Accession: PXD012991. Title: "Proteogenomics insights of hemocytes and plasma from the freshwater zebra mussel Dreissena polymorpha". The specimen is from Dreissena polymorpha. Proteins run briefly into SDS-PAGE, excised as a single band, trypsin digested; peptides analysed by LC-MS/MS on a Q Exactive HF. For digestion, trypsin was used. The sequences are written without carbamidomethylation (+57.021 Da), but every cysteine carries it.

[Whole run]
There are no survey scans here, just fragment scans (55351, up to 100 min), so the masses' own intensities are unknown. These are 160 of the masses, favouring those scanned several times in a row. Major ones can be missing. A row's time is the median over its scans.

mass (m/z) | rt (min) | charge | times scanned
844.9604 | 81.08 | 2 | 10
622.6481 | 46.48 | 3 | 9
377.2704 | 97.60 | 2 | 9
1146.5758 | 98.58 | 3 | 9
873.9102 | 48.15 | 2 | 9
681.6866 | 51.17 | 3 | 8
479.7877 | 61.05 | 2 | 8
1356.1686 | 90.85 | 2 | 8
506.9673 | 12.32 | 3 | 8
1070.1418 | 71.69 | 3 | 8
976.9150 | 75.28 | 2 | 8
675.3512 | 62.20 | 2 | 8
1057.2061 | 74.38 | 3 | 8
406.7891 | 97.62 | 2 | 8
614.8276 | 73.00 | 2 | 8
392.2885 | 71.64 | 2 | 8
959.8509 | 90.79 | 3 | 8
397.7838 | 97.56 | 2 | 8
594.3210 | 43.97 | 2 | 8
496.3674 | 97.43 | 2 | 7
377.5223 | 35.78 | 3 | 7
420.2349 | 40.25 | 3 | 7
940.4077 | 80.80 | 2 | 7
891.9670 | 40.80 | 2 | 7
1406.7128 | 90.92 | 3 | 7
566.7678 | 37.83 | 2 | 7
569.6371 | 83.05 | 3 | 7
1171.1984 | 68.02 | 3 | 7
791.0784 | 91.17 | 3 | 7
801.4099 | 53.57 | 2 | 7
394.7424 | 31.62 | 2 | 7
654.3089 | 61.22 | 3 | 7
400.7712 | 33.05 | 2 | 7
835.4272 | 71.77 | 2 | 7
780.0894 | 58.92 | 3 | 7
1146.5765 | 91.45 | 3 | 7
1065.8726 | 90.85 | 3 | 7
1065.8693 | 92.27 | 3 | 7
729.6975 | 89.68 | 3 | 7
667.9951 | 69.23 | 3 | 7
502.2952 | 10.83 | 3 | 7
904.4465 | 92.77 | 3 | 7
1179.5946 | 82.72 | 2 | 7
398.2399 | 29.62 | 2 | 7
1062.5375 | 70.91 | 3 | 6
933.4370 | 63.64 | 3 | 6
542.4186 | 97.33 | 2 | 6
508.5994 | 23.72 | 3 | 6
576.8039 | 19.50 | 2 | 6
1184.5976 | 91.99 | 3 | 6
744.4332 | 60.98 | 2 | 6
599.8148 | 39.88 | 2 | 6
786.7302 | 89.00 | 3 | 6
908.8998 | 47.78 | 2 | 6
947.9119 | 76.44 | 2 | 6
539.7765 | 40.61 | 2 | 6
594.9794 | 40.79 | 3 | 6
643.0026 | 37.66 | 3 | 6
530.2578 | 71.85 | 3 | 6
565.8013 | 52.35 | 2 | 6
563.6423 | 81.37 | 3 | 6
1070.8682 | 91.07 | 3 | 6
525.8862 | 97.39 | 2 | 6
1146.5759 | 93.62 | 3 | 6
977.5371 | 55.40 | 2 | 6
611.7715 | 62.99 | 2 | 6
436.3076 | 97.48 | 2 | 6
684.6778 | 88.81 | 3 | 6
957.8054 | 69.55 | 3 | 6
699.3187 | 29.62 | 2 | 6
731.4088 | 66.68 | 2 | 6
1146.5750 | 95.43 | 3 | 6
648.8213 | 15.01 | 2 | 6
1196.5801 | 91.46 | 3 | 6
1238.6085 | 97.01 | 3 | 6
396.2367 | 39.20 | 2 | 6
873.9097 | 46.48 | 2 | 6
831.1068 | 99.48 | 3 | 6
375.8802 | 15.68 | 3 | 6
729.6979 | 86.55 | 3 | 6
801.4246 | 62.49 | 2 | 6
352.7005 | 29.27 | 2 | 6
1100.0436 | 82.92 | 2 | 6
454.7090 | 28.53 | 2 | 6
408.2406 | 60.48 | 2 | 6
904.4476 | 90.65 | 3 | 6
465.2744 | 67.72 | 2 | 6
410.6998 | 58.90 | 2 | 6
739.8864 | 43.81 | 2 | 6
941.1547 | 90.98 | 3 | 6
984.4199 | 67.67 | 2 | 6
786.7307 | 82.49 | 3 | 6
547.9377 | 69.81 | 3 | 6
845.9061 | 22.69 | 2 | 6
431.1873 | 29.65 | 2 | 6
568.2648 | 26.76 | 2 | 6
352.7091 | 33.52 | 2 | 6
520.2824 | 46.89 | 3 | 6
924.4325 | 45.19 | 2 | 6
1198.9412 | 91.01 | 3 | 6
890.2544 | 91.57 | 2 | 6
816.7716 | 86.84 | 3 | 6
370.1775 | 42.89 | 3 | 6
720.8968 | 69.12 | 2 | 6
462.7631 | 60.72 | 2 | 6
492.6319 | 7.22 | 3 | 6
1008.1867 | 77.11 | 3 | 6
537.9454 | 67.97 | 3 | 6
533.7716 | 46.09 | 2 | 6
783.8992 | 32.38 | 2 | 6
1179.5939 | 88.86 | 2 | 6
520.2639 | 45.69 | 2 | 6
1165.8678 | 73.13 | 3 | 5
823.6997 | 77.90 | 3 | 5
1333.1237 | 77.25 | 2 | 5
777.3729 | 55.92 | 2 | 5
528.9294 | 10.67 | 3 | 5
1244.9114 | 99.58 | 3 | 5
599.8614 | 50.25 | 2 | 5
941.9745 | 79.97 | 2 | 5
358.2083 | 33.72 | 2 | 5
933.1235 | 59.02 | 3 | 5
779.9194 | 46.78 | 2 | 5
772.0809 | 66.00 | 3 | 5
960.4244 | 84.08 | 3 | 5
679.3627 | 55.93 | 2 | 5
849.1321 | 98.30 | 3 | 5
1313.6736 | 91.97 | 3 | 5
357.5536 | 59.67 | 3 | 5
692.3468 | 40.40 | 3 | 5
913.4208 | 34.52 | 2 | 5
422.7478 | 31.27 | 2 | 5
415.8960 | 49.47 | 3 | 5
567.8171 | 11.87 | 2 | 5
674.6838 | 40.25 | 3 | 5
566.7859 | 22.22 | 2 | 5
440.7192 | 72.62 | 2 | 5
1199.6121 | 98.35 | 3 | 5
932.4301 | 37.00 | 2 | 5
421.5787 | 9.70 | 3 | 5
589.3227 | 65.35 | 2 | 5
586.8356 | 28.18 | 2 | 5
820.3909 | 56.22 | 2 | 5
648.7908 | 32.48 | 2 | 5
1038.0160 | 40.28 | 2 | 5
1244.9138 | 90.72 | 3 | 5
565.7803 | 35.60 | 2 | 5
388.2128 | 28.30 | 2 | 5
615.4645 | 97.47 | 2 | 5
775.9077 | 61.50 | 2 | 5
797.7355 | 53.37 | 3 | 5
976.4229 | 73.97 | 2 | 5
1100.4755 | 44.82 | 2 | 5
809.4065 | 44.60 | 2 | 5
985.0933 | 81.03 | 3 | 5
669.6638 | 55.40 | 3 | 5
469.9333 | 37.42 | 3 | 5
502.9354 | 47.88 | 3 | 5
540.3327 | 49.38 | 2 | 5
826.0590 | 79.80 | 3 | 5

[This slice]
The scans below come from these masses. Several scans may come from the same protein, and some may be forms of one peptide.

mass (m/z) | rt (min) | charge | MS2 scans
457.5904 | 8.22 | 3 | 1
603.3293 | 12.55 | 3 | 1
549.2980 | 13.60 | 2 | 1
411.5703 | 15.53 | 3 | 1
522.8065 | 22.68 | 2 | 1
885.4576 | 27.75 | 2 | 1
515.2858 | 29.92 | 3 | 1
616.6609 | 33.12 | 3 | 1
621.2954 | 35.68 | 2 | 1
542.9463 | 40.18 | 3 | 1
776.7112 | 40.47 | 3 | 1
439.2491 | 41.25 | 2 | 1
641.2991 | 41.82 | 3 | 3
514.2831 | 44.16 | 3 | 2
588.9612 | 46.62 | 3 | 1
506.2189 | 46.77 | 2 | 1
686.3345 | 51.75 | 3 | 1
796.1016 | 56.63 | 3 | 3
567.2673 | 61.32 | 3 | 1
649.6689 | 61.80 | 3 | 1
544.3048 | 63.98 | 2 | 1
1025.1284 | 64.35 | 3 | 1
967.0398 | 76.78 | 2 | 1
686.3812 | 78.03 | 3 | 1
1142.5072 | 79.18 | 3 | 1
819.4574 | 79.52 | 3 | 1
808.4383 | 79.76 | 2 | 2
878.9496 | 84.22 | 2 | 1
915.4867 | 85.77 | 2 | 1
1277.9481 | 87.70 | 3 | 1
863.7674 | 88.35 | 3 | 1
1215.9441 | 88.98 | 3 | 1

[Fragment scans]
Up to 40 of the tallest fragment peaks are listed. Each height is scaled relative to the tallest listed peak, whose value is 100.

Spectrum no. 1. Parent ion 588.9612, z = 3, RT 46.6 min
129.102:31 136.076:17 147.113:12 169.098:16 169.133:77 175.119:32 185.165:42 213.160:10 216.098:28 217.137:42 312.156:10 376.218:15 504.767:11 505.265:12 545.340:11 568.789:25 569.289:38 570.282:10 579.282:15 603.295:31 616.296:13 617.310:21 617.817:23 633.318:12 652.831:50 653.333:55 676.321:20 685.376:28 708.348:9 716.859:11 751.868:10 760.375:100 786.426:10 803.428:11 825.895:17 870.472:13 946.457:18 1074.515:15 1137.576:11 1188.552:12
Ranked matches:
1. LVDTLM(+15.99)QCTPHYIR isolated at M+2 (90%)
Source protein: Uncharacterized protein (DPMN_114026, A0A9D4KJ51)
Marked peaks: 136.08 is immonium Y; 175.12 is y1; 185.17 is a2; 213.16 is b2; 685.38 is y5; 786.43 is y6; 946.46 is y7; 1074.52 is y8

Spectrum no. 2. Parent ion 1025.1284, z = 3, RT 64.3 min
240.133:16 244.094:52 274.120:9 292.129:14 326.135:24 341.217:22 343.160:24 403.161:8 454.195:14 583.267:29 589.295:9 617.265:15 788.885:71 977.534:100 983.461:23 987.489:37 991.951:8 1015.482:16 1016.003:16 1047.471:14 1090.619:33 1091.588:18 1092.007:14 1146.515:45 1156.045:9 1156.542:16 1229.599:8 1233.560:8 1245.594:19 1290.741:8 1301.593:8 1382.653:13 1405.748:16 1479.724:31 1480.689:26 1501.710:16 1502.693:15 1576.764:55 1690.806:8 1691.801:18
Ranked matches:
1. EVDQYQGAAQ(+0.98)YENPPHVYALTDNMYR (65%)
2. EVDQYQGAAQYEN(+0.98)PPHVYALTDNMYR (20%)
Source protein: Uncharacterized protein (DPMN_114026, A0A9D4KJ51)
Marked peaks (best match): 244.09 is DQ internal; 292.13 is QY internal; 326.14 is b3-H2O; 343.16 is VDQ internal; 454.20 is b4-H2O; 583.27 is y4; 617.27 is b5-H2O; 788.89 is y13^2+; 983.46 is y8; 991.95 is y16^2+; 1047.47 is y17-H2O^2+; 1092.01 is y18^2+; 1146.52 is y9; 1156.05 is y20^2+; 1156.54 is y20^2+ isotope; 1245.59 is y10; 1301.59 is y22^2+; 1382.65 is y11; 1479.72 is y12; 1576.76 is y13; 1690.81 is y14

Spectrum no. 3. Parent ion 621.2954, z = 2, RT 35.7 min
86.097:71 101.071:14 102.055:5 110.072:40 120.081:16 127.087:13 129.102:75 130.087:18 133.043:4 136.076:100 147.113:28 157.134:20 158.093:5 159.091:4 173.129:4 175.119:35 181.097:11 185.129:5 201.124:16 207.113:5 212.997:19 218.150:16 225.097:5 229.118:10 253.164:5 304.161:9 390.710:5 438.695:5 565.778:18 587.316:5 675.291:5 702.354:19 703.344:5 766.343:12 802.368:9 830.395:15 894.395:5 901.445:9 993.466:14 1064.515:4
Ranked matches:
1. LAYQDM(+15.99)SIER (75%)
Source protein: Arf-GAP domain-containing protein (DPMN_051892, A0A9D4CK80), if the peptide is right
Marked peaks: 86.10 is immonium L/I; 101.07 is immonium Q; 102.06 is immonium E; 136.08 is immonium Y; 157.13 is a2; 158.09 is y1-NH3; 175.12 is y1; 185.13 is b2; 304.16 is y2; 438.70 is y7-H2O^2+; 587.32 is y5-CH4SO; 766.34 is y6; 830.40 is y7-CH4SO; 894.40 is y7; 993.47 is y8-CH4SO

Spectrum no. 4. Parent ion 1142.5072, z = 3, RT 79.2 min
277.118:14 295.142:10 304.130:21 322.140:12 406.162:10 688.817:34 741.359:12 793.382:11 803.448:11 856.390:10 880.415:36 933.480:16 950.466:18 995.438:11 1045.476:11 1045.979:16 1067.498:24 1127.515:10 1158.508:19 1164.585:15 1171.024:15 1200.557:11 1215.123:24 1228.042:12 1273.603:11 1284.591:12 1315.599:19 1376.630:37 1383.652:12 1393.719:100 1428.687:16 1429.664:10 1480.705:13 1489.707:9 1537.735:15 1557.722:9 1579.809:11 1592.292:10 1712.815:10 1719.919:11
Ranked matches:
1. SSFFEEELDSYSSGFSSGPPKYDSPFGSTER isolated at M+2 (90%)
Source protein: Arf-GAP domain-containing protein (DPMN_051892, A0A9D4CK80)
Marked peaks: 304.13 is b3-H2O; 322.14 is b3; 406.16 is FEE internal; 793.38 is y7; 856.39 is y16^2+; 880.42 is y8; 995.44 is y9; 1045.48 is y20^2+; 1045.98 is y20^2+ isotope; 1158.51 is y10; 1228.04 is y23^2+; 1284.59 is y24^2+; 1383.65 is y12; 1480.71 is y13; 1537.74 is y14

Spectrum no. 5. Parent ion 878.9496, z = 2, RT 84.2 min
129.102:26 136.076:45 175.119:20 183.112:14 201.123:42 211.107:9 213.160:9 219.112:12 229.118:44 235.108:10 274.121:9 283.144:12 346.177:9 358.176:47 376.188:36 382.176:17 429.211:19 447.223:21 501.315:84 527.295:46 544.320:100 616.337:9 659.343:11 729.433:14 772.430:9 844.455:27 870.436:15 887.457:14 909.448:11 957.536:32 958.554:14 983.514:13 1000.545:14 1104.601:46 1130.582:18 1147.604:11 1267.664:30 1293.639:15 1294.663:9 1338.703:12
Ranked matches:
1. EVFAYFLDLDPK(+43.01)TR (90%)
Source protein: Caspase-8 (DPMN_182807, A0A9D4DGD4)
Marked peaks: 136.08 is immonium Y; 175.12 is y1; 201.12 is a2; 211.11 is b2-H2O; 219.11 is FA internal; 229.12 is b2; 235.11 is AY internal; 358.18 is b3-H2O; 376.19 is b3; 382.18 is FAY internal; 429.21 is b4-H2O; 447.22 is b4; 527.30 is y4-NH3; 544.32 is y4; 659.34 is y5; 772.43 is y6; 870.44 is b7; 887.46 is y7; 983.51 is y8-NH3; 1000.55 is y8; 1130.58 is y9-NH3; 1147.60 is y9; 1293.64 is y10-NH3

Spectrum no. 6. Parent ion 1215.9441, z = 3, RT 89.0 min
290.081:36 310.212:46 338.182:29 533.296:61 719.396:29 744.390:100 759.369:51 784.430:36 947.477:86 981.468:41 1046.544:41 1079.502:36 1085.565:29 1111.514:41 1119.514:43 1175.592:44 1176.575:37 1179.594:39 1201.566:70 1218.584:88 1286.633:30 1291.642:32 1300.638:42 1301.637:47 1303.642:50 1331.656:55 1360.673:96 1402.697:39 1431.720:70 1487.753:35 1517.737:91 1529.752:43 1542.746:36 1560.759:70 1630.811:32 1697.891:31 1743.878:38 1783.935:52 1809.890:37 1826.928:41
Ranked matches:
1. LMEYPRDVDVIADLLNNIEAGQEVNNSVSDLAK isolated at M+1 (85%)
2. LMEYPRDVDVIADLLN(+0.98)NIEAGQEVNNSVSDLAK (10%)
Source protein: Caspase-8 (DPMN_182807, A0A9D4DGD4)
Marked peaks (best match): 533.30 is y5; 719.40 is y7; 759.37 is b13^2+; 947.48 is y9; 1046.54 is y10; 1119.51 is b9; 1175.59 is y11; 1201.57 is b10-NH3; 1218.58 is b10; 1286.63 is y12-NH3; 1291.64 is b23-NH3^2+; 1303.64 is y12; 1331.66 is b11; 1360.67 is y13; 1402.70 is b12; 1431.72 is y14; 1517.74 is b13; 1542.75 is y15-H2O; 1560.76 is y15; 1630.81 is b14; 1743.88 is b15

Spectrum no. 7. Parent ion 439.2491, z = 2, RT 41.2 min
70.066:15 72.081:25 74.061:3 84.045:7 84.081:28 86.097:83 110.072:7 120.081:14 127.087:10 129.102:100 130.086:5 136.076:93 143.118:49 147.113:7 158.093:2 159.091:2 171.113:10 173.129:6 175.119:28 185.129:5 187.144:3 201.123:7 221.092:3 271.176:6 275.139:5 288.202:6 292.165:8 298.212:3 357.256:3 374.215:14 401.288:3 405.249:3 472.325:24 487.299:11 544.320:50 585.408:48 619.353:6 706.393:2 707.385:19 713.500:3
Ranked matches:
1. GLYGLAQR (99%)
Source protein: Uncharacterized protein (DPMN_053853, A0A9D4CMX2)
Marked peaks: 84.05 is immonium Q-NH3; 86.10 is immonium L/I; 136.08 is immonium Y; 143.12 is a2; 158.09 is y1-NH3; 171.11 is b2; 175.12 is y1; 185.13 is LA internal; 221.09 is YG internal; 374.22 is y3; 487.30 is y4; 544.32 is y5; 707.39 is y6

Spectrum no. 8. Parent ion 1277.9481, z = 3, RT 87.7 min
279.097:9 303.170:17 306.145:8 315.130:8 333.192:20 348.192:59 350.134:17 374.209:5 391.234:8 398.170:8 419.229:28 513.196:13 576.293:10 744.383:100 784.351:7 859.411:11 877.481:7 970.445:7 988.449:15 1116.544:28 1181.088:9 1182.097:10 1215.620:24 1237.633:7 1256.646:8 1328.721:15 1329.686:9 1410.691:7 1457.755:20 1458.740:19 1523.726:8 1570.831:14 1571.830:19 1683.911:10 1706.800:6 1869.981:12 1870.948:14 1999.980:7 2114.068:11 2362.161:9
Ranked matches:
1. ALYAYDAQDTDELTFNEGEIIEIVKEDPAGWWK isolated at M+2 (80%)
2. ALYAYDAQDTDELTFN(+0.98)EGEIIEIVKEDPAGWWK isolated at M+1 (15%)
Source protein: Uncharacterized protein (DPMN_114026, A0A9D4KJ51)
Marked peaks (best match): 279.10 is YD internal; 315.13 is DAQ internal; 333.19 is y2; 348.19 is b3; 350.13 is AYD internal; 391.23 is a4; 398.17 is YAY internal; 419.23 is b4; 513.20 is YAYD internal; 576.29 is y4; 744.38 is y6; 859.41 is y7; 970.45 is y8-H2O; 988.45 is y8; 1116.54 is y9; 1181.09 is y20^2+; 1215.62 is y10; 1237.63 is y21^2+; 1457.76 is y12; 1570.83 is y13; 1571.83 is y13 isotope; 1683.91 is y14; 1869.98 is y16

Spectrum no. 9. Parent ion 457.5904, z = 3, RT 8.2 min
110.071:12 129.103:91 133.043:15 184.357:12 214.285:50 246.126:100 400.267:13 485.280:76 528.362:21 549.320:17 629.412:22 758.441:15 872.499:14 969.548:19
Ranked matches:
1. CIKPNETKRPK (99%)
Source protein: Uncharacterized protein (DPMN_114026, A0A9D4KJ51)
Marked peaks: 129.10 is y1-H2O; 133.04 is a1; 246.13 is a2; 400.27 is y3; 485.28 is y8^2+; 528.36 is y4; 549.32 is y9^2+; 629.41 is y5; 758.44 is y6; 872.50 is y7; 969.55 is y8

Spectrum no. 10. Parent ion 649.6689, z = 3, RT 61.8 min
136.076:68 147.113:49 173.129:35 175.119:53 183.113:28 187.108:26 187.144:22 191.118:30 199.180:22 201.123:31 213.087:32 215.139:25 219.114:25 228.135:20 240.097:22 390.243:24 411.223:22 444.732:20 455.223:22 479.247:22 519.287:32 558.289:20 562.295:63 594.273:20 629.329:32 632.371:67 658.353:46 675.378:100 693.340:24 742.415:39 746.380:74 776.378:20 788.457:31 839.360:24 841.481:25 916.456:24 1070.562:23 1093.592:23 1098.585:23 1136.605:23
Ranked matches:
1. GGEPDGGKISNFLLEK(+43.01)SR (30%)
Source protein: Uncharacterized protein (DPMN_114026, A0A9D4KJ51), if the peptide is right
Marked peaks: 175.12 is y1; 455.22 is PDGGK internal; 562.30 is y4; 658.35 is y5-NH3; 675.38 is y5; 788.46 is y6; 1136.61 is y9

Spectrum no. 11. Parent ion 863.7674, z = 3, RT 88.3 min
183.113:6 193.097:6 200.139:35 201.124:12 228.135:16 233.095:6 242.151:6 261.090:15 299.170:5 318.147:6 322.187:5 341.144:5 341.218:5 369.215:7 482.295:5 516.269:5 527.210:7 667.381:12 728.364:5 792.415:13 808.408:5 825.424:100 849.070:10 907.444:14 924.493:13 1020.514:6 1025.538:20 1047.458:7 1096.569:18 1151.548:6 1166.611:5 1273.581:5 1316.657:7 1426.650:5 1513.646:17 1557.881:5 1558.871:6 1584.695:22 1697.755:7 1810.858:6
Ranked matches:
1. EMLPNEADFLLGYATVPGYVSFR (90%)
Source protein: Caspase-8 (DPMN_182807, A0A9D4DGD4)
Marked peaks: 183.11 is TV-H2O internal; 201.12 is TV internal; 233.10 is a2; 261.09 is b2; 318.15 is PGY internal; 322.19 is y2; 341.14 is PNE internal; 369.22 is ATVP internal; 527.21 is PNEAD internal; 728.36 is y6; 825.42 is y7; 924.49 is y8; 1025.54 is y9; 1096.57 is y10; 1316.66 is y12

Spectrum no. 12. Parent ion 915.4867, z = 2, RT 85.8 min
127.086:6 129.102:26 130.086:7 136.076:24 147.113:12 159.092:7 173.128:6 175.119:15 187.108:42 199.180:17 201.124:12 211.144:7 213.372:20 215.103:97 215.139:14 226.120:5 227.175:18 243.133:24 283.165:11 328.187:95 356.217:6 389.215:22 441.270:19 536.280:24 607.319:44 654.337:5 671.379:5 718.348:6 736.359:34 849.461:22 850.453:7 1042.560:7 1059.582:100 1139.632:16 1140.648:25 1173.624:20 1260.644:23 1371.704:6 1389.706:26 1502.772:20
Ranked matches:
1. DVILESNPLLEAFGNAK (99%)
Source protein: Uncharacterized protein (DPMN_114026, A0A9D4KJ51)
Marked peaks: 129.10 is y1-H2O; 130.09 is y1-NH3; 147.11 is y1; 187.11 is a2; 199.18 is IL-CO internal; 201.12 is y2-NH3; 211.14 is PL internal; 215.10 is b2; 215.14 is LE-CO internal; 227.18 is IL internal; 243.13 is LE internal; 328.19 is b3; 356.22 is ILE internal; 389.22 is y4; 441.27 is b4; 536.28 is y5; 607.32 is y6; 671.38 is PLLEAF internal; 718.35 is y7-H2O; 736.36 is y7; 1042.56 is y10-NH3; 1059.58 is y10; 1173.62 is y11; 1260.64 is y12; 1371.70 is y13-H2O; 1389.71 is y13; 1502.77 is y14

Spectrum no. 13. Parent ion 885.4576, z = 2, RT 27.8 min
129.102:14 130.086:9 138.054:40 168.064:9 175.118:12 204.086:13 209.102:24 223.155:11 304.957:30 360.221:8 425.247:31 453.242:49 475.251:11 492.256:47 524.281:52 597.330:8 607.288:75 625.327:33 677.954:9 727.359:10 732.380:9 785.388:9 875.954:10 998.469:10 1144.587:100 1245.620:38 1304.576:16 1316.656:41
Ranked matches:
1. TTLHATPSLDEKDNVK isolated at M+1 (90%)
Source protein: Caspase-8 (DPMN_182807, A0A9D4DGD4)
Marked peaks: 129.10 is y1-H2O; 130.09 is y1-NH3; 209.10 is HA internal; 360.22 is y3; 425.25 is a4; 453.24 is b4; 475.25 is y4; 524.28 is b5; 597.33 is a6; 625.33 is b6; 727.36 is y13^2+; 732.38 is y6; 875.95 is prec-H2O^2+; 1144.59 is y10; 1245.62 is y11; 1316.66 is y12

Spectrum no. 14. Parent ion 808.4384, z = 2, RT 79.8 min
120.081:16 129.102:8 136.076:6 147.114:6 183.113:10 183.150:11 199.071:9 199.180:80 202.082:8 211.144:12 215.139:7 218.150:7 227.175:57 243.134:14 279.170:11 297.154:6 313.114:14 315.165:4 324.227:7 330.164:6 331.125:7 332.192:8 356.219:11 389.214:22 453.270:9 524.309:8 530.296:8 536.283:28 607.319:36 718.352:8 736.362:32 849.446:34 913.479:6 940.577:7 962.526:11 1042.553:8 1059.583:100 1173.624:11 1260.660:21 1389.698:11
Against scan 12, the neutral mass is about 214.10 Da lighter. Recurring here: scan 12's y4, y5, y6, y7, y10, y11, y12 and y13. Shifted by that mass: scan 12's b4 to 227.18 (b2 here).
Ranked matches:
1. ILESNPLLEAFGNAK (99%)
Source protein: Uncharacterized protein (DPMN_114026, A0A9D4KJ51)
Marked peaks: 120.08 is immonium F; 129.10 is y1-H2O; 147.11 is y1; 183.15 is PL-CO internal; 199.18 is a2; 202.08 is SN internal; 211.14 is PL internal; 215.14 is LE-CO internal; 218.15 is y2; 227.18 is b2; 243.13 is LE internal; 313.11 is ESN-H2O internal; 315.17 is y3-NH3; 324.23 is PLL internal; 330.16 is LES internal; 331.13 is ESN internal; 332.19 is y3; 356.22 is b3; 389.21 is y4; 453.27 is PLLE internal; 524.31 is PLLEA internal; 530.30 is y10^2+; 536.28 is y5; 607.32 is y6; 718.35 is y7-H2O; 736.36 is y7; 849.45 is y8; 962.53 is y9; 1042.55 is y10-NH3; 1059.58 is y10; 1173.62 is y11; 1260.66 is y12; 1389.70 is y13

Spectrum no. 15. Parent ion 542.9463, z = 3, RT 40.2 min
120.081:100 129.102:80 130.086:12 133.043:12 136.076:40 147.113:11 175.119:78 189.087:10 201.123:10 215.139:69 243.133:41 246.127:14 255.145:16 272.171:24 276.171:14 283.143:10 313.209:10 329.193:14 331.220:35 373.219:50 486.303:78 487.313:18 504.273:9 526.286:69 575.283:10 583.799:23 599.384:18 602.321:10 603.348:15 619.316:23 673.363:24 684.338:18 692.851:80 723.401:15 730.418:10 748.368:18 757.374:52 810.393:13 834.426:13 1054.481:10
Ranked matches:
1. IEFADTVNKYDRR (99%)
Source protein: Uncharacterized protein (DPMN_114026, A0A9D4KJ51)
Marked peaks: 120.08 is immonium F; 136.08 is immonium Y; 175.12 is y1; 201.12 is TV internal; 215.14 is a2; 243.13 is b2; 313.21 is y2-H2O; 331.22 is y2; 526.29 is y8^2+; 575.28 is y9-NH3^2+; 583.80 is y9^2+; 619.32 is y10^2+; 684.34 is y11-NH3^2+; 692.85 is y11^2+; 748.37 is y12-H2O^2+; 757.37 is y12^2+; 834.43 is y6-NH3

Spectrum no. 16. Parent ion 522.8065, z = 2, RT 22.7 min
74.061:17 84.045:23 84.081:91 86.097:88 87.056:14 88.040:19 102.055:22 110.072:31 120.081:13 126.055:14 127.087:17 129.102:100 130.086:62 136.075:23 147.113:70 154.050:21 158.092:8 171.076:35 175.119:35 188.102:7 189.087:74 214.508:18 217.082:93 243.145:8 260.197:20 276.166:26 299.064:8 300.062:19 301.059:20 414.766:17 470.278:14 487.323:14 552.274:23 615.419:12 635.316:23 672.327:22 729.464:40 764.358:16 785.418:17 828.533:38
Ranked matches:
1. SEVNKNLLK (99%)
Source protein: Caspase-8 (DPMN_182807, A0A9D4DGD4)
Marked peaks: 84.05 is immonium E-H2O; 84.08 is immonium K-NH3; 86.10 is immonium L/I; 87.06 is immonium N; 102.06 is immonium E; 129.10 is y1-H2O; 130.09 is y1-NH3; 147.11 is y1; 189.09 is a2; 217.08 is b2; 243.15 is NK internal; 260.20 is y2; 414.77 is y7^2+; 470.28 is y8-H2O^2+; 487.32 is y4; 615.42 is y5; 672.33 is b6; 729.46 is y6; 785.42 is b7; 828.53 is y7

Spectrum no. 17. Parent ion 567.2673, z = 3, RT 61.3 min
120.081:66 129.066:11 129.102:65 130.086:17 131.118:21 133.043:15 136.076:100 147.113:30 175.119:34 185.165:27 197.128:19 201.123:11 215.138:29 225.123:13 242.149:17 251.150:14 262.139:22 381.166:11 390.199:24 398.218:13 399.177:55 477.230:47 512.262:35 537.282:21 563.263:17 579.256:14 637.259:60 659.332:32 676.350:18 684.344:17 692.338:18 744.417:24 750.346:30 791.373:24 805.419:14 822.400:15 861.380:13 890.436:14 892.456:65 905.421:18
Ranked matches:
1. NFHIFYQLCSGADK (99%)
Source protein: Uncharacterized protein (DPMN_114026, A0A9D4KJ51)
Marked peaks: 120.08 is immonium F; 129.07 is GA internal; 129.10 is y1-H2O; 130.09 is y1-NH3; 133.04 is immonium C(cam); 136.08 is immonium Y; 147.11 is y1; 242.15 is QL internal; 251.15 is HI internal; 262.14 is y2; 381.17 is b3-H2O; 390.20 is y4; 398.22 is FHI internal; 399.18 is b3; 477.23 is y5; 512.26 is b4; 637.26 is y6; 659.33 is b5; 750.35 is y7; 822.40 is b6; 861.38 is y8-NH3

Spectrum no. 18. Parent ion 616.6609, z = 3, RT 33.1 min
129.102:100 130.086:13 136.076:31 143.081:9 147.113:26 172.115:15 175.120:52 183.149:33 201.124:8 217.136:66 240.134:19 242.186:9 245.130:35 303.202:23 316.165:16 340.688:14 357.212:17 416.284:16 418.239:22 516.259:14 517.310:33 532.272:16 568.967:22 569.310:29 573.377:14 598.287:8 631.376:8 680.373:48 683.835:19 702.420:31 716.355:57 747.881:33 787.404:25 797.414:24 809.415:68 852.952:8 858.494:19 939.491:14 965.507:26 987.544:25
Ranked matches:
1. AAPLKAN(+0.98)GSAGVEYVKDR isolated at M+1 (90%)
Source protein: Caspase-8 (DPMN_182807, A0A9D4DGD4)
Marked peaks: 136.08 is immonium Y; 143.08 is b2; 175.12 is y1; 240.13 is b3; 340.69 is y5^2+; 418.24 is y3; 517.31 is y4; 568.97 is y16^3+; 680.37 is y5; 683.84 is y13^2+; 747.88 is y14^2+; 809.42 is y6; 852.95 is y16^2+; 939.49 is b11; 965.51 is y8

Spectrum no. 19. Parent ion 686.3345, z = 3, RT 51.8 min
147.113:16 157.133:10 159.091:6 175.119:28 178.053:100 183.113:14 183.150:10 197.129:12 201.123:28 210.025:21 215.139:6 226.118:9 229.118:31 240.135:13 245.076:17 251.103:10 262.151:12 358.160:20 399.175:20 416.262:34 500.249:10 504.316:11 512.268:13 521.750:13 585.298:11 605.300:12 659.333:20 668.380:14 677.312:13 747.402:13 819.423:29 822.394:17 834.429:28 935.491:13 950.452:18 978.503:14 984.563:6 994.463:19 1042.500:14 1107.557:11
Compared with scan 17, the neutral mass is about 357.20 Da heavier. Shared peaks include that scan's b3, b4, b5, b6 and y1. Moved by the same mass: scan 17's y4 to 747.40 (y7 here), y5 to 834.43 (y8 here), y6 to 994.46 (y9 here), y7 to 1107.56 (y10 here).
Ranked matches:
1. NFHIFYQLCSGADKTQK (99%)
Source protein: Uncharacterized protein (DPMN_114026, A0A9D4KJ51)
Marked peaks: 147.11 is y1; 399.18 is b3; 504.32 is y4; 512.27 is b4; 659.33 is b5; 747.40 is y7; 822.39 is b6; 834.43 is y8; 950.45 is b7; 994.46 is y9; 1107.56 is y10

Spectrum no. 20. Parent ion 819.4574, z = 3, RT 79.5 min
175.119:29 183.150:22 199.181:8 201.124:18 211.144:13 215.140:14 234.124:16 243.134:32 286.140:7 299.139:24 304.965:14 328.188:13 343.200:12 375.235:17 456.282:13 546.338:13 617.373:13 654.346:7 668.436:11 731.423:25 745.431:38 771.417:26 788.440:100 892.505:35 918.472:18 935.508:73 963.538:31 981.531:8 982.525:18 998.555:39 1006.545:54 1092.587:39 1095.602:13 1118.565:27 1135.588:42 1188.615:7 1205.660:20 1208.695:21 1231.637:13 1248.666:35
Ranked matches:
1. VKDVILESNPLLEAFGNAK(+43.01)TVR (90%)
Source protein: Uncharacterized protein (DPMN_114026, A0A9D4KJ51)
Marked peaks: 175.12 is y1; 201.12 is TV internal; 211.14 is b2-NH3; 215.14 is LE-CO internal; 243.13 is LE internal; 328.19 is DVI internal; 343.20 is b3; 375.24 is y3; 456.28 is KDVI internal; 546.34 is y4; 617.37 is y5; 668.44 is b6; 731.42 is y6; 771.42 is y7-NH3; 788.44 is y7; 918.47 is y8-NH3; 935.51 is y8; 981.53 is b9-NH3; 998.56 is b9; 1006.55 is y9; 1095.60 is b10; 1118.57 is y10-NH3; 1135.59 is y10; 1208.70 is b11; 1231.64 is y11-NH3; 1248.67 is y11

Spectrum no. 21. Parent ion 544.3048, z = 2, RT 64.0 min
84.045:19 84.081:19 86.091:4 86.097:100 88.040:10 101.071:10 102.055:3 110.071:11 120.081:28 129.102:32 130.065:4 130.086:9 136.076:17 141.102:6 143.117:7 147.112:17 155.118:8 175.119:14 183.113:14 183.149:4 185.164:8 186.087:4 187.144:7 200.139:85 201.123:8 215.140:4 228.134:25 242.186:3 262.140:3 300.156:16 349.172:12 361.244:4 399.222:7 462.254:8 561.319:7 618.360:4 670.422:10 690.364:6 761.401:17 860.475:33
Ranked matches:
1. NIVAEVLSDK (99%)
Source protein: Caspase-8 (DPMN_182807, A0A9D4DGD4)
Marked peaks: 84.05 is immonium E-H2O; 84.08 is immonium K-NH3; 86.10 is immonium L/I; 88.04 is immonium D; 102.06 is immonium E; 129.10 is y1-H2O; 130.09 is y1-NH3; 147.11 is y1; 183.11 is LS-H2O internal; 200.14 is a2; 201.12 is LS internal; 228.13 is b2; 262.14 is y2; 300.16 is VAE internal; 349.17 is y3; 399.22 is VAEV internal; 462.25 is y4; 561.32 is y5; 690.36 is y6; 761.40 is y7; 860.48 is y8

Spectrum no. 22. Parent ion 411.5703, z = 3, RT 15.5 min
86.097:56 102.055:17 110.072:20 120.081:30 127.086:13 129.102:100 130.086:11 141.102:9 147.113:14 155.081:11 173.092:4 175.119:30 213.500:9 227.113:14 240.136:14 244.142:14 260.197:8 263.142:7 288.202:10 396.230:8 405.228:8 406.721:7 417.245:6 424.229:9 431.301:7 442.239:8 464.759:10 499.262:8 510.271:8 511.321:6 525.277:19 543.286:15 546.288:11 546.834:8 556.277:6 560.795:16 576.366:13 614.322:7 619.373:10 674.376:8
Ranked matches:
1. SRPTTASTK(+43.01)IK (90%)
Source protein: Uncharacterized protein (DPMN_114026, A0A9D4KJ51)
Marked peaks: 86.10 is immonium L/I; 129.10 is y1-H2O; 130.09 is y1-NH3; 147.11 is y1; 227.11 is b2-NH3; 244.14 is b2; 260.20 is y2; 263.14 is b5-H2O^2+; 396.23 is y7^2+; 424.23 is b4-H2O; 431.30 is y3; 442.24 is b4; 525.28 is b5-H2O; 543.29 is b5; 614.32 is b6; 619.37 is y5

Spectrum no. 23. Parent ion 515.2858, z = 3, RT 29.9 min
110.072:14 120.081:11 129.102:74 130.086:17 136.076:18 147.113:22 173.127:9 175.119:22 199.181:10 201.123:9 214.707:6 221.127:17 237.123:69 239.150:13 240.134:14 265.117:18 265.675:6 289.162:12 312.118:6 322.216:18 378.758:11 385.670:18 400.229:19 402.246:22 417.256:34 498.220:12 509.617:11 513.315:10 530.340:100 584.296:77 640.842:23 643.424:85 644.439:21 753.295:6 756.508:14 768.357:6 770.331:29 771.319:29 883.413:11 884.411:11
Ranked matches:
1. QKEEASDILLNRK (90%)
Source protein: Uncharacterized protein (DPMN_114026, A0A9D4KJ51)
Marked peaks: 120.08 is b2-H2O^2+; 129.10 is y1-H2O; 130.09 is y1-NH3; 147.11 is y1; 239.15 is b2-H2O; 240.13 is b2-NH3; 265.68 is y4^2+; 322.22 is y5^2+; 378.76 is y6^2+; 385.67 is b7-H2O^2+; 400.23 is y3-NH3; 417.26 is y3; 498.22 is b4-NH3; 513.32 is y4-NH3; 530.34 is y4; 643.42 is y5; 756.51 is y6; 770.33 is b7-H2O; 771.32 is b7-NH3; 883.41 is b8-H2O; 884.41 is b8-H2O isotope

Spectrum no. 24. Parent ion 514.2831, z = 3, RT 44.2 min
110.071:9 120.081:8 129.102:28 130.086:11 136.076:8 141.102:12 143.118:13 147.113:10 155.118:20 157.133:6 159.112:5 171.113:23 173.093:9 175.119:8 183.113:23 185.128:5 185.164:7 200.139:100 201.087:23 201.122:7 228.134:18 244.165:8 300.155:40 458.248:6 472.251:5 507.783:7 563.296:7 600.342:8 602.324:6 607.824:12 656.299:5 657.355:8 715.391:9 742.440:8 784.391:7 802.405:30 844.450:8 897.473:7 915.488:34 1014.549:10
Against scan 21, this peptide measures about 453.23 Da heavier. Recurring here: that scan's b2 and y1. Moved by the same mass: that scan's y3 to 802.41 (y7 here), y4 to 915.49 (y8 here), y5 to 1014.55 (y9 here).
Ranked matches:
1. NIVAEVLSDKTSHK (99%)
Source protein: Caspase-8 (DPMN_182807, A0A9D4DGD4)
Marked peaks: 110.07 is immonium H; 129.10 is y1-H2O; 130.09 is y1-NH3; 143.12 is VA-CO internal; 147.11 is y1; 171.11 is VA internal; 173.09 is AE-CO internal; 183.11 is LS-H2O internal; 200.14 is a2; 201.09 is AE internal; 201.12 is LS internal; 228.13 is b2; 300.16 is VAE internal; 458.25 is y8^2+; 472.25 is y4; 507.78 is y9^2+; 563.30 is y10-H2O^2+; 600.34 is y5; 607.82 is y11^2+; 657.36 is y12^2+; 784.39 is y7-H2O; 802.41 is y7; 897.47 is y8-H2O; 915.49 is y8; 1014.55 is y9

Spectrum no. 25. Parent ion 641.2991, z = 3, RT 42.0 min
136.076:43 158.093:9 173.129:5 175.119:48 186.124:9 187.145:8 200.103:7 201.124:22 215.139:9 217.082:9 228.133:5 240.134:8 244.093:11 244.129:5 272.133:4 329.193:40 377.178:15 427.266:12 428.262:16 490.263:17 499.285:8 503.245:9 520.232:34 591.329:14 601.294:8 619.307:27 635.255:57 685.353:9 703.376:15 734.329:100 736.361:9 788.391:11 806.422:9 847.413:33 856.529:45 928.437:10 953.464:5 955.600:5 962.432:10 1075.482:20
Ranked matches:
1. KQELGEQDM(+15.99)IDELSDR (99%)
Source protein: Caspase-8 (DPMN_182807, A0A9D4DGD4)
Marked peaks: 158.09 is y1-NH3; 173.13 is LS-CO internal; 175.12 is y1; 201.12 is LS internal; 240.13 is b2-NH3; 244.09 is QD internal; 272.13 is y2-H2O; 377.18 is y3; 490.26 is y4; 499.29 is b4; 601.29 is y5-H2O; 619.31 is y5; 685.35 is b6; 734.33 is y6; 847.41 is y7; 928.44 is b8; 1075.48 is b9

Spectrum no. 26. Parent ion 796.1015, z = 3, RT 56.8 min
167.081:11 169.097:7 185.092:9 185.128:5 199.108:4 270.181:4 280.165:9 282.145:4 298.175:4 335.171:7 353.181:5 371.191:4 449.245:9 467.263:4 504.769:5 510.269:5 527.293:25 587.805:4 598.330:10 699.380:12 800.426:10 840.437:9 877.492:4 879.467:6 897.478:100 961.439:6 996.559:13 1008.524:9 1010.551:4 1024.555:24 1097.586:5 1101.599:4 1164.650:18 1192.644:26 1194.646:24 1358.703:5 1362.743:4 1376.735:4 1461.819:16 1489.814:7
Ranked matches:
1. IAPSRPAPSFPAPSIPTTAPPSAR (90%)
Source protein: Uncharacterized protein (DPMN_114026, A0A9D4KJ51)
Marked peaks: 167.08 is PS-H2O internal; 169.10 is AP internal; 185.09 is PS internal; 185.13 is b2; 199.11 is PT internal; 280.17 is PSI-H2O internal; 282.15 is PPS internal; 298.18 is PSI internal; 353.18 is PAPS internal; 371.19 is PTTA internal; 449.25 is y9^2+; 510.27 is y5-NH3; 527.29 is y5; 598.33 is y6; 699.38 is y7; 800.43 is y8; 877.49 is b9; 879.47 is y9-H2O; 897.48 is y9; 996.56 is a10; 1010.55 is y10; 1024.56 is b10; 1097.59 is y11; 1101.60 is y22^2+; 1164.65 is a12; 1192.64 is b12; 1194.65 is y12; 1358.70 is b14-H2O; 1362.74 is y14; 1376.74 is b14; 1461.82 is a15; 1489.81 is b15

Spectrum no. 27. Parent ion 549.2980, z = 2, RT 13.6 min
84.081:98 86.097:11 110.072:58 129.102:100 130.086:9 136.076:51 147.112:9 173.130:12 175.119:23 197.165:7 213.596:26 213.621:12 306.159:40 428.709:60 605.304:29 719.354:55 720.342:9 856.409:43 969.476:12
Ranked matches:
1. KIHNAVEMR (99%)
Source protein: Uncharacterized protein (DPMN_114026, A0A9D4KJ51)
Marked peaks: 84.08 is immonium K-NH3; 86.10 is immonium L/I; 110.07 is immonium H; 175.12 is y1; 306.16 is y2; 428.71 is y7^2+; 605.30 is y5; 719.35 is y6; 856.41 is y7

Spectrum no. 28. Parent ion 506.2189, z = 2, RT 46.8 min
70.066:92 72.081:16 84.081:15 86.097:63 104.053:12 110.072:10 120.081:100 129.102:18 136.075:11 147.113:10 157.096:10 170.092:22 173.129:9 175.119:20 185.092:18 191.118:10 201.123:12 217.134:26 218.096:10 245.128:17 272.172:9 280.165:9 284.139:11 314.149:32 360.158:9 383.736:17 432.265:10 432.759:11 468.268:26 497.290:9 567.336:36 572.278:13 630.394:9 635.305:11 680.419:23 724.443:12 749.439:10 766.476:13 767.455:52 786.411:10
Ranked matches:
1. NMMIDMEK (40%)
Source protein: Uncharacterized protein (DPMN_114026, A0A9D4KJ51), if the peptide is right
Marked peaks: 84.08 is immonium K-NH3; 86.10 is immonium L/I; 104.05 is immonium M; 129.10 is y1-H2O; 147.11 is y1; 218.10 is a2; 635.31 is y5

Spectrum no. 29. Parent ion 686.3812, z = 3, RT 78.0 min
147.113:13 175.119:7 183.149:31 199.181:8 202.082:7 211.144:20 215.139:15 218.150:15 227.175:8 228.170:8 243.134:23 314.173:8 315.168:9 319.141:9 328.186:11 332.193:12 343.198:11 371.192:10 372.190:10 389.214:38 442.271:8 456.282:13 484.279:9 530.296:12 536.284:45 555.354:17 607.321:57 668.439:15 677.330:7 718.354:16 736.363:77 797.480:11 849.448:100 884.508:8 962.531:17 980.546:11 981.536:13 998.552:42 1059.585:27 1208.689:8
Relative to scan 12, this peptide measures about 227.16 Da heavier. The peaks in common include that scan's y1, y4, y5, y6, y7 and y10. Moved by the same mass: scan 12's b2 to 442.27 (b4 here), b3 to 555.35 (b5 here), b4 to 668.44 (b6 here).
Ranked matches:
1. VKDVILESNPLLEAFGNAK (99%)
Source protein: Uncharacterized protein (DPMN_114026, A0A9D4KJ51)
Marked peaks: 147.11 is y1; 199.18 is IL-CO internal; 202.08 is SN internal; 211.14 is b2-NH3; 215.14 is LE-CO internal; 218.15 is y2; 227.18 is IL internal; 228.17 is b2; 243.13 is LE internal; 314.17 is LEA internal; 315.17 is y3-NH3; 319.14 is FGN internal; 328.19 is DVI internal; 332.19 is y3; 343.20 is b3; 372.19 is y4-NH3; 389.21 is y4; 442.27 is b4; 456.28 is KDVI internal; 530.30 is y10^2+; 536.28 is y5; 555.35 is b5; 607.32 is y6; 668.44 is b6; 718.35 is y7-H2O; 736.36 is y7; 797.48 is b7; 849.45 is y8; 884.51 is b8; 962.53 is y9; 980.55 is b9-H2O; 998.55 is b9; 1059.59 is y10; 1208.69 is b11

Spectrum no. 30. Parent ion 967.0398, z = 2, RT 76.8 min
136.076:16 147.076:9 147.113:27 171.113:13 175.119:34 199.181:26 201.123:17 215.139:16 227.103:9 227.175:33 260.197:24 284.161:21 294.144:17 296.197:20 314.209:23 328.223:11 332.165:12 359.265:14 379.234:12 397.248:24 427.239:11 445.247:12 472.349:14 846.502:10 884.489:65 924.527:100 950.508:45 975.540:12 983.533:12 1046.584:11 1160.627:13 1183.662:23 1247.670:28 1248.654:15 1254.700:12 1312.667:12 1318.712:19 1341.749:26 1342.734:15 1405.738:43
Ranked matches:
1. LLTSLSASNAENM(+15.99)LLVLK (99%)
Source protein: Caspase-8 (DPMN_182807, A0A9D4DGD4)
Marked peaks: 147.11 is y1; 199.18 is a2; 227.18 is b2; 260.20 is y2; 328.22 is b3; 359.27 is y3; 397.25 is b4-H2O; 472.35 is y4; 846.50 is y7; 975.54 is y8; 1046.58 is y9; 1160.63 is y10; 1183.66 is y11-CH4SO; 1247.67 is y11; 1254.70 is y12-CH4SO; 1318.71 is y12; 1405.74 is y13

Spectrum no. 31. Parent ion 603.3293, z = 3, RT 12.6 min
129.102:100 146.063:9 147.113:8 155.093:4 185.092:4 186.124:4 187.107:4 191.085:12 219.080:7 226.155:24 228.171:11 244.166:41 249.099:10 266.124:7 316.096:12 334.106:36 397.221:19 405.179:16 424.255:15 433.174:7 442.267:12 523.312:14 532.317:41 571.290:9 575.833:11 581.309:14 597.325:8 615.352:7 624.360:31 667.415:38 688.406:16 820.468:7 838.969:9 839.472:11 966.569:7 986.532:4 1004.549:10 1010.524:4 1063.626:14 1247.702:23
Ranked matches:
1. MSDVKPSPGGGKPKPTPK (99%)
Source protein: Uncharacterized protein (DPMN_114026, A0A9D4KJ51)
Marked peaks: 129.10 is y1-H2O; 147.11 is y1; 185.09 is PS internal; 186.12 is GK internal; 191.09 is a2; 219.08 is b2; 226.16 is y2-H2O; 228.17 is VK internal; 244.17 is y2; 316.10 is b3-H2O; 334.11 is b3; 397.22 is PGGGK internal; 405.18 is a4; 424.26 is y4-H2O; 433.17 is b4; 442.27 is y4; 523.31 is y11-H2O^2+; 532.32 is y11^2+; 571.29 is b12^2+; 575.83 is y12^2+; 597.33 is prec-H2O^3+; 615.35 is y13-H2O^2+; 624.36 is y13^2+; 667.42 is y6; 688.41 is y14^2+; 838.97 is y17^2+; 839.47 is y17^2+ isotope; 966.57 is y10; 1063.63 is y11; 1247.70 is y13

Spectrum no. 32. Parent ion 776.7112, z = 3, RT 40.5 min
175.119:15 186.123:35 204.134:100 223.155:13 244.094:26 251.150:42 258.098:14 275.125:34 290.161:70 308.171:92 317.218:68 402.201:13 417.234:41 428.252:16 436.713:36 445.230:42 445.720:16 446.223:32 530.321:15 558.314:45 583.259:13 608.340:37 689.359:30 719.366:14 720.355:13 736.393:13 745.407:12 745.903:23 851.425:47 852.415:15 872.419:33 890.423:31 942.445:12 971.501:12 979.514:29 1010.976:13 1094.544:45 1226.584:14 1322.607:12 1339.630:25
Ranked matches:
1. GIHHLMNSVNMDKDQYQLGK (99%)
Source protein: Uncharacterized protein (DPMN_114026, A0A9D4KJ51)
Marked peaks: 186.12 is y2-H2O; 204.13 is y2; 223.16 is IH-CO internal; 244.09 is DQ internal; 251.15 is IH internal; 275.13 is HH internal; 290.16 is b3-H2O; 308.17 is b3; 317.22 is y3; 402.20 is b7^2+; 417.23 is a4; 428.25 is y4-NH3; 436.71 is b8-H2O^2+; 445.23 is b4; 445.72 is b8^2+; 530.32 is a5; 558.31 is b5; 608.34 is y5; 689.36 is b6; 719.37 is y6-NH3; 736.39 is y6; 851.43 is y7; 872.42 is b8-H2O; 890.42 is b8; 979.51 is y8; 1010.98 is y17^2+; 1094.54 is y9; 1322.61 is y11-NH3; 1339.63 is y11

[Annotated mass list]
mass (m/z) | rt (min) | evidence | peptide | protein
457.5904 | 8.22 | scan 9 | CIKPNETKRPK | Uncharacterized protein (A0A9D4KJ51)
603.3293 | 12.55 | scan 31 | MSDVKPSPGGGKPKPTPK | Uncharacterized protein (A0A9D4KJ51)
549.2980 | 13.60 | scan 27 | KIHNAVEMR | Uncharacterized protein (A0A9D4KJ51)
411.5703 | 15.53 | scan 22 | SRPTTASTK(+43.01)IK | Uncharacterized protein (A0A9D4KJ51)
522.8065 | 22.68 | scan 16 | SEVNKNLLK | Caspase-8 (A0A9D4DGD4)
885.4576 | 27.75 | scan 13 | TTLHATPSLDEKDNVK isolated at M+1 | Caspase-8 (A0A9D4DGD4)
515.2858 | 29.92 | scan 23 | QKEEASDILLNRK | Uncharacterized protein (A0A9D4KJ51)
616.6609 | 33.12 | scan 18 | AAPLKAN(+0.98)GSAGVEYVKDR isolated at M+1 | Caspase-8 (A0A9D4DGD4)
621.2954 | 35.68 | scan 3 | LAYQDM(+15.99)SIER (uncertain) | Arf-GAP domain-containing protein (A0A9D4CK80), if the peptide is right
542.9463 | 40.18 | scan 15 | IEFADTVNKYDRR | Uncharacterized protein (A0A9D4KJ51)
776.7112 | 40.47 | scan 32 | GIHHLMNSVNMDKDQYQLGK | Uncharacterized protein (A0A9D4KJ51)
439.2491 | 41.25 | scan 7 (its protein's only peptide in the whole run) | GLYGLAQR | Uncharacterized protein (A0A9D4CMX2) (rests on one peptide)
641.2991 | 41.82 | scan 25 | KQELGEQDM(+15.99)IDELSDR | Caspase-8 (A0A9D4DGD4)
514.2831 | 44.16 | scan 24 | NIVAEVLSDKTSHK | Caspase-8 (A0A9D4DGD4)
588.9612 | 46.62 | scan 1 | LVDTLM(+15.99)QCTPHYIR isolated at M+2 | Uncharacterized protein (A0A9D4KJ51)
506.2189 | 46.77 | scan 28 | NMMIDMEK (only a guess) | Uncharacterized protein (A0A9D4KJ51), if the peptide is right
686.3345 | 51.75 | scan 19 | NFHIFYQLCSGADKTQK | Uncharacterized protein (A0A9D4KJ51)
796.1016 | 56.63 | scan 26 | IAPSRPAPSFPAPSIPTTAPPSAR | Uncharacterized protein (A0A9D4KJ51)
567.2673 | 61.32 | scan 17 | NFHIFYQLCSGADK | Uncharacterized protein (A0A9D4KJ51)
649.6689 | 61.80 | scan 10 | GGEPDGGKISNFLLEK(+43.01)SR (only a guess) | Uncharacterized protein (A0A9D4KJ51), if the peptide is right
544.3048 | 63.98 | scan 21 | NIVAEVLSDK | Caspase-8 (A0A9D4DGD4)
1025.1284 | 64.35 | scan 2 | EVDQYQGAAQ(+0.98)YENPPHVYALTDNMYR (site uncertain) | Uncharacterized protein (A0A9D4KJ51)
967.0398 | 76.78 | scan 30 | LLTSLSASNAENM(+15.99)LLVLK | Caspase-8 (A0A9D4DGD4)
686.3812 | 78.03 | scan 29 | VKDVILESNPLLEAFGNAK | Uncharacterized protein (A0A9D4KJ51)
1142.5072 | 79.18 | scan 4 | SSFFEEELDSYSSGFSSGPPKYDSPFGSTER isolated at M+2 | Arf-GAP domain-containing protein (A0A9D4CK80)
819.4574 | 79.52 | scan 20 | VKDVILESNPLLEAFGNAK(+43.01)TVR | Uncharacterized protein (A0A9D4KJ51)
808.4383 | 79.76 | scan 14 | ILESNPLLEAFGNAK | Uncharacterized protein (A0A9D4KJ51)
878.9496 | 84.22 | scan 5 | EVFAYFLDLDPK(+43.01)TR | Caspase-8 (A0A9D4DGD4)
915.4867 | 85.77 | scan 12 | DVILESNPLLEAFGNAK | Uncharacterized protein (A0A9D4KJ51)
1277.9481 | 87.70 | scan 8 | ALYAYDAQDTDELTFNEGEIIEIVKEDPAGWWK isolated at M+2 (uncertain) | Uncharacterized protein (A0A9D4KJ51)
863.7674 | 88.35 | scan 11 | EMLPNEADFLLGYATVPGYVSFR | Caspase-8 (A0A9D4DGD4)
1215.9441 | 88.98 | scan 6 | LMEYPRDVDVIADLLNNIEAGQEVNNSVSDLAK isolated at M+1 | Caspase-8 (A0A9D4DGD4)

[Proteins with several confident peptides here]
- Scans 1, 2, 8, 9, 12, 14, 15, 17, 19, 20, 22, 23, 26, 27, 29, 31 and 32: 17 peptides of Uncharacterized protein (DPMN_114026, A0A9D4KJ51). These scans cover residues 49-74, 119-140, 185-201, 532-542, 548-572, 630-649, 694-706, 740-752, 924-947, 972-980, 1008-1025 and 1035-1067 of its 1085 residues. Scans 10 and 28 may belong here too.
- Scans 5, 6, 11, 13, 16, 18, 21, 24, 25 and 30: 10 peptides of Caspase-8 (DPMN_182807, A0A9D4DGD4). These scans cover residues 204-226, 336-351, 444-459, 508-525, 591-646, 700-717 and 729-742 of its 780 residues.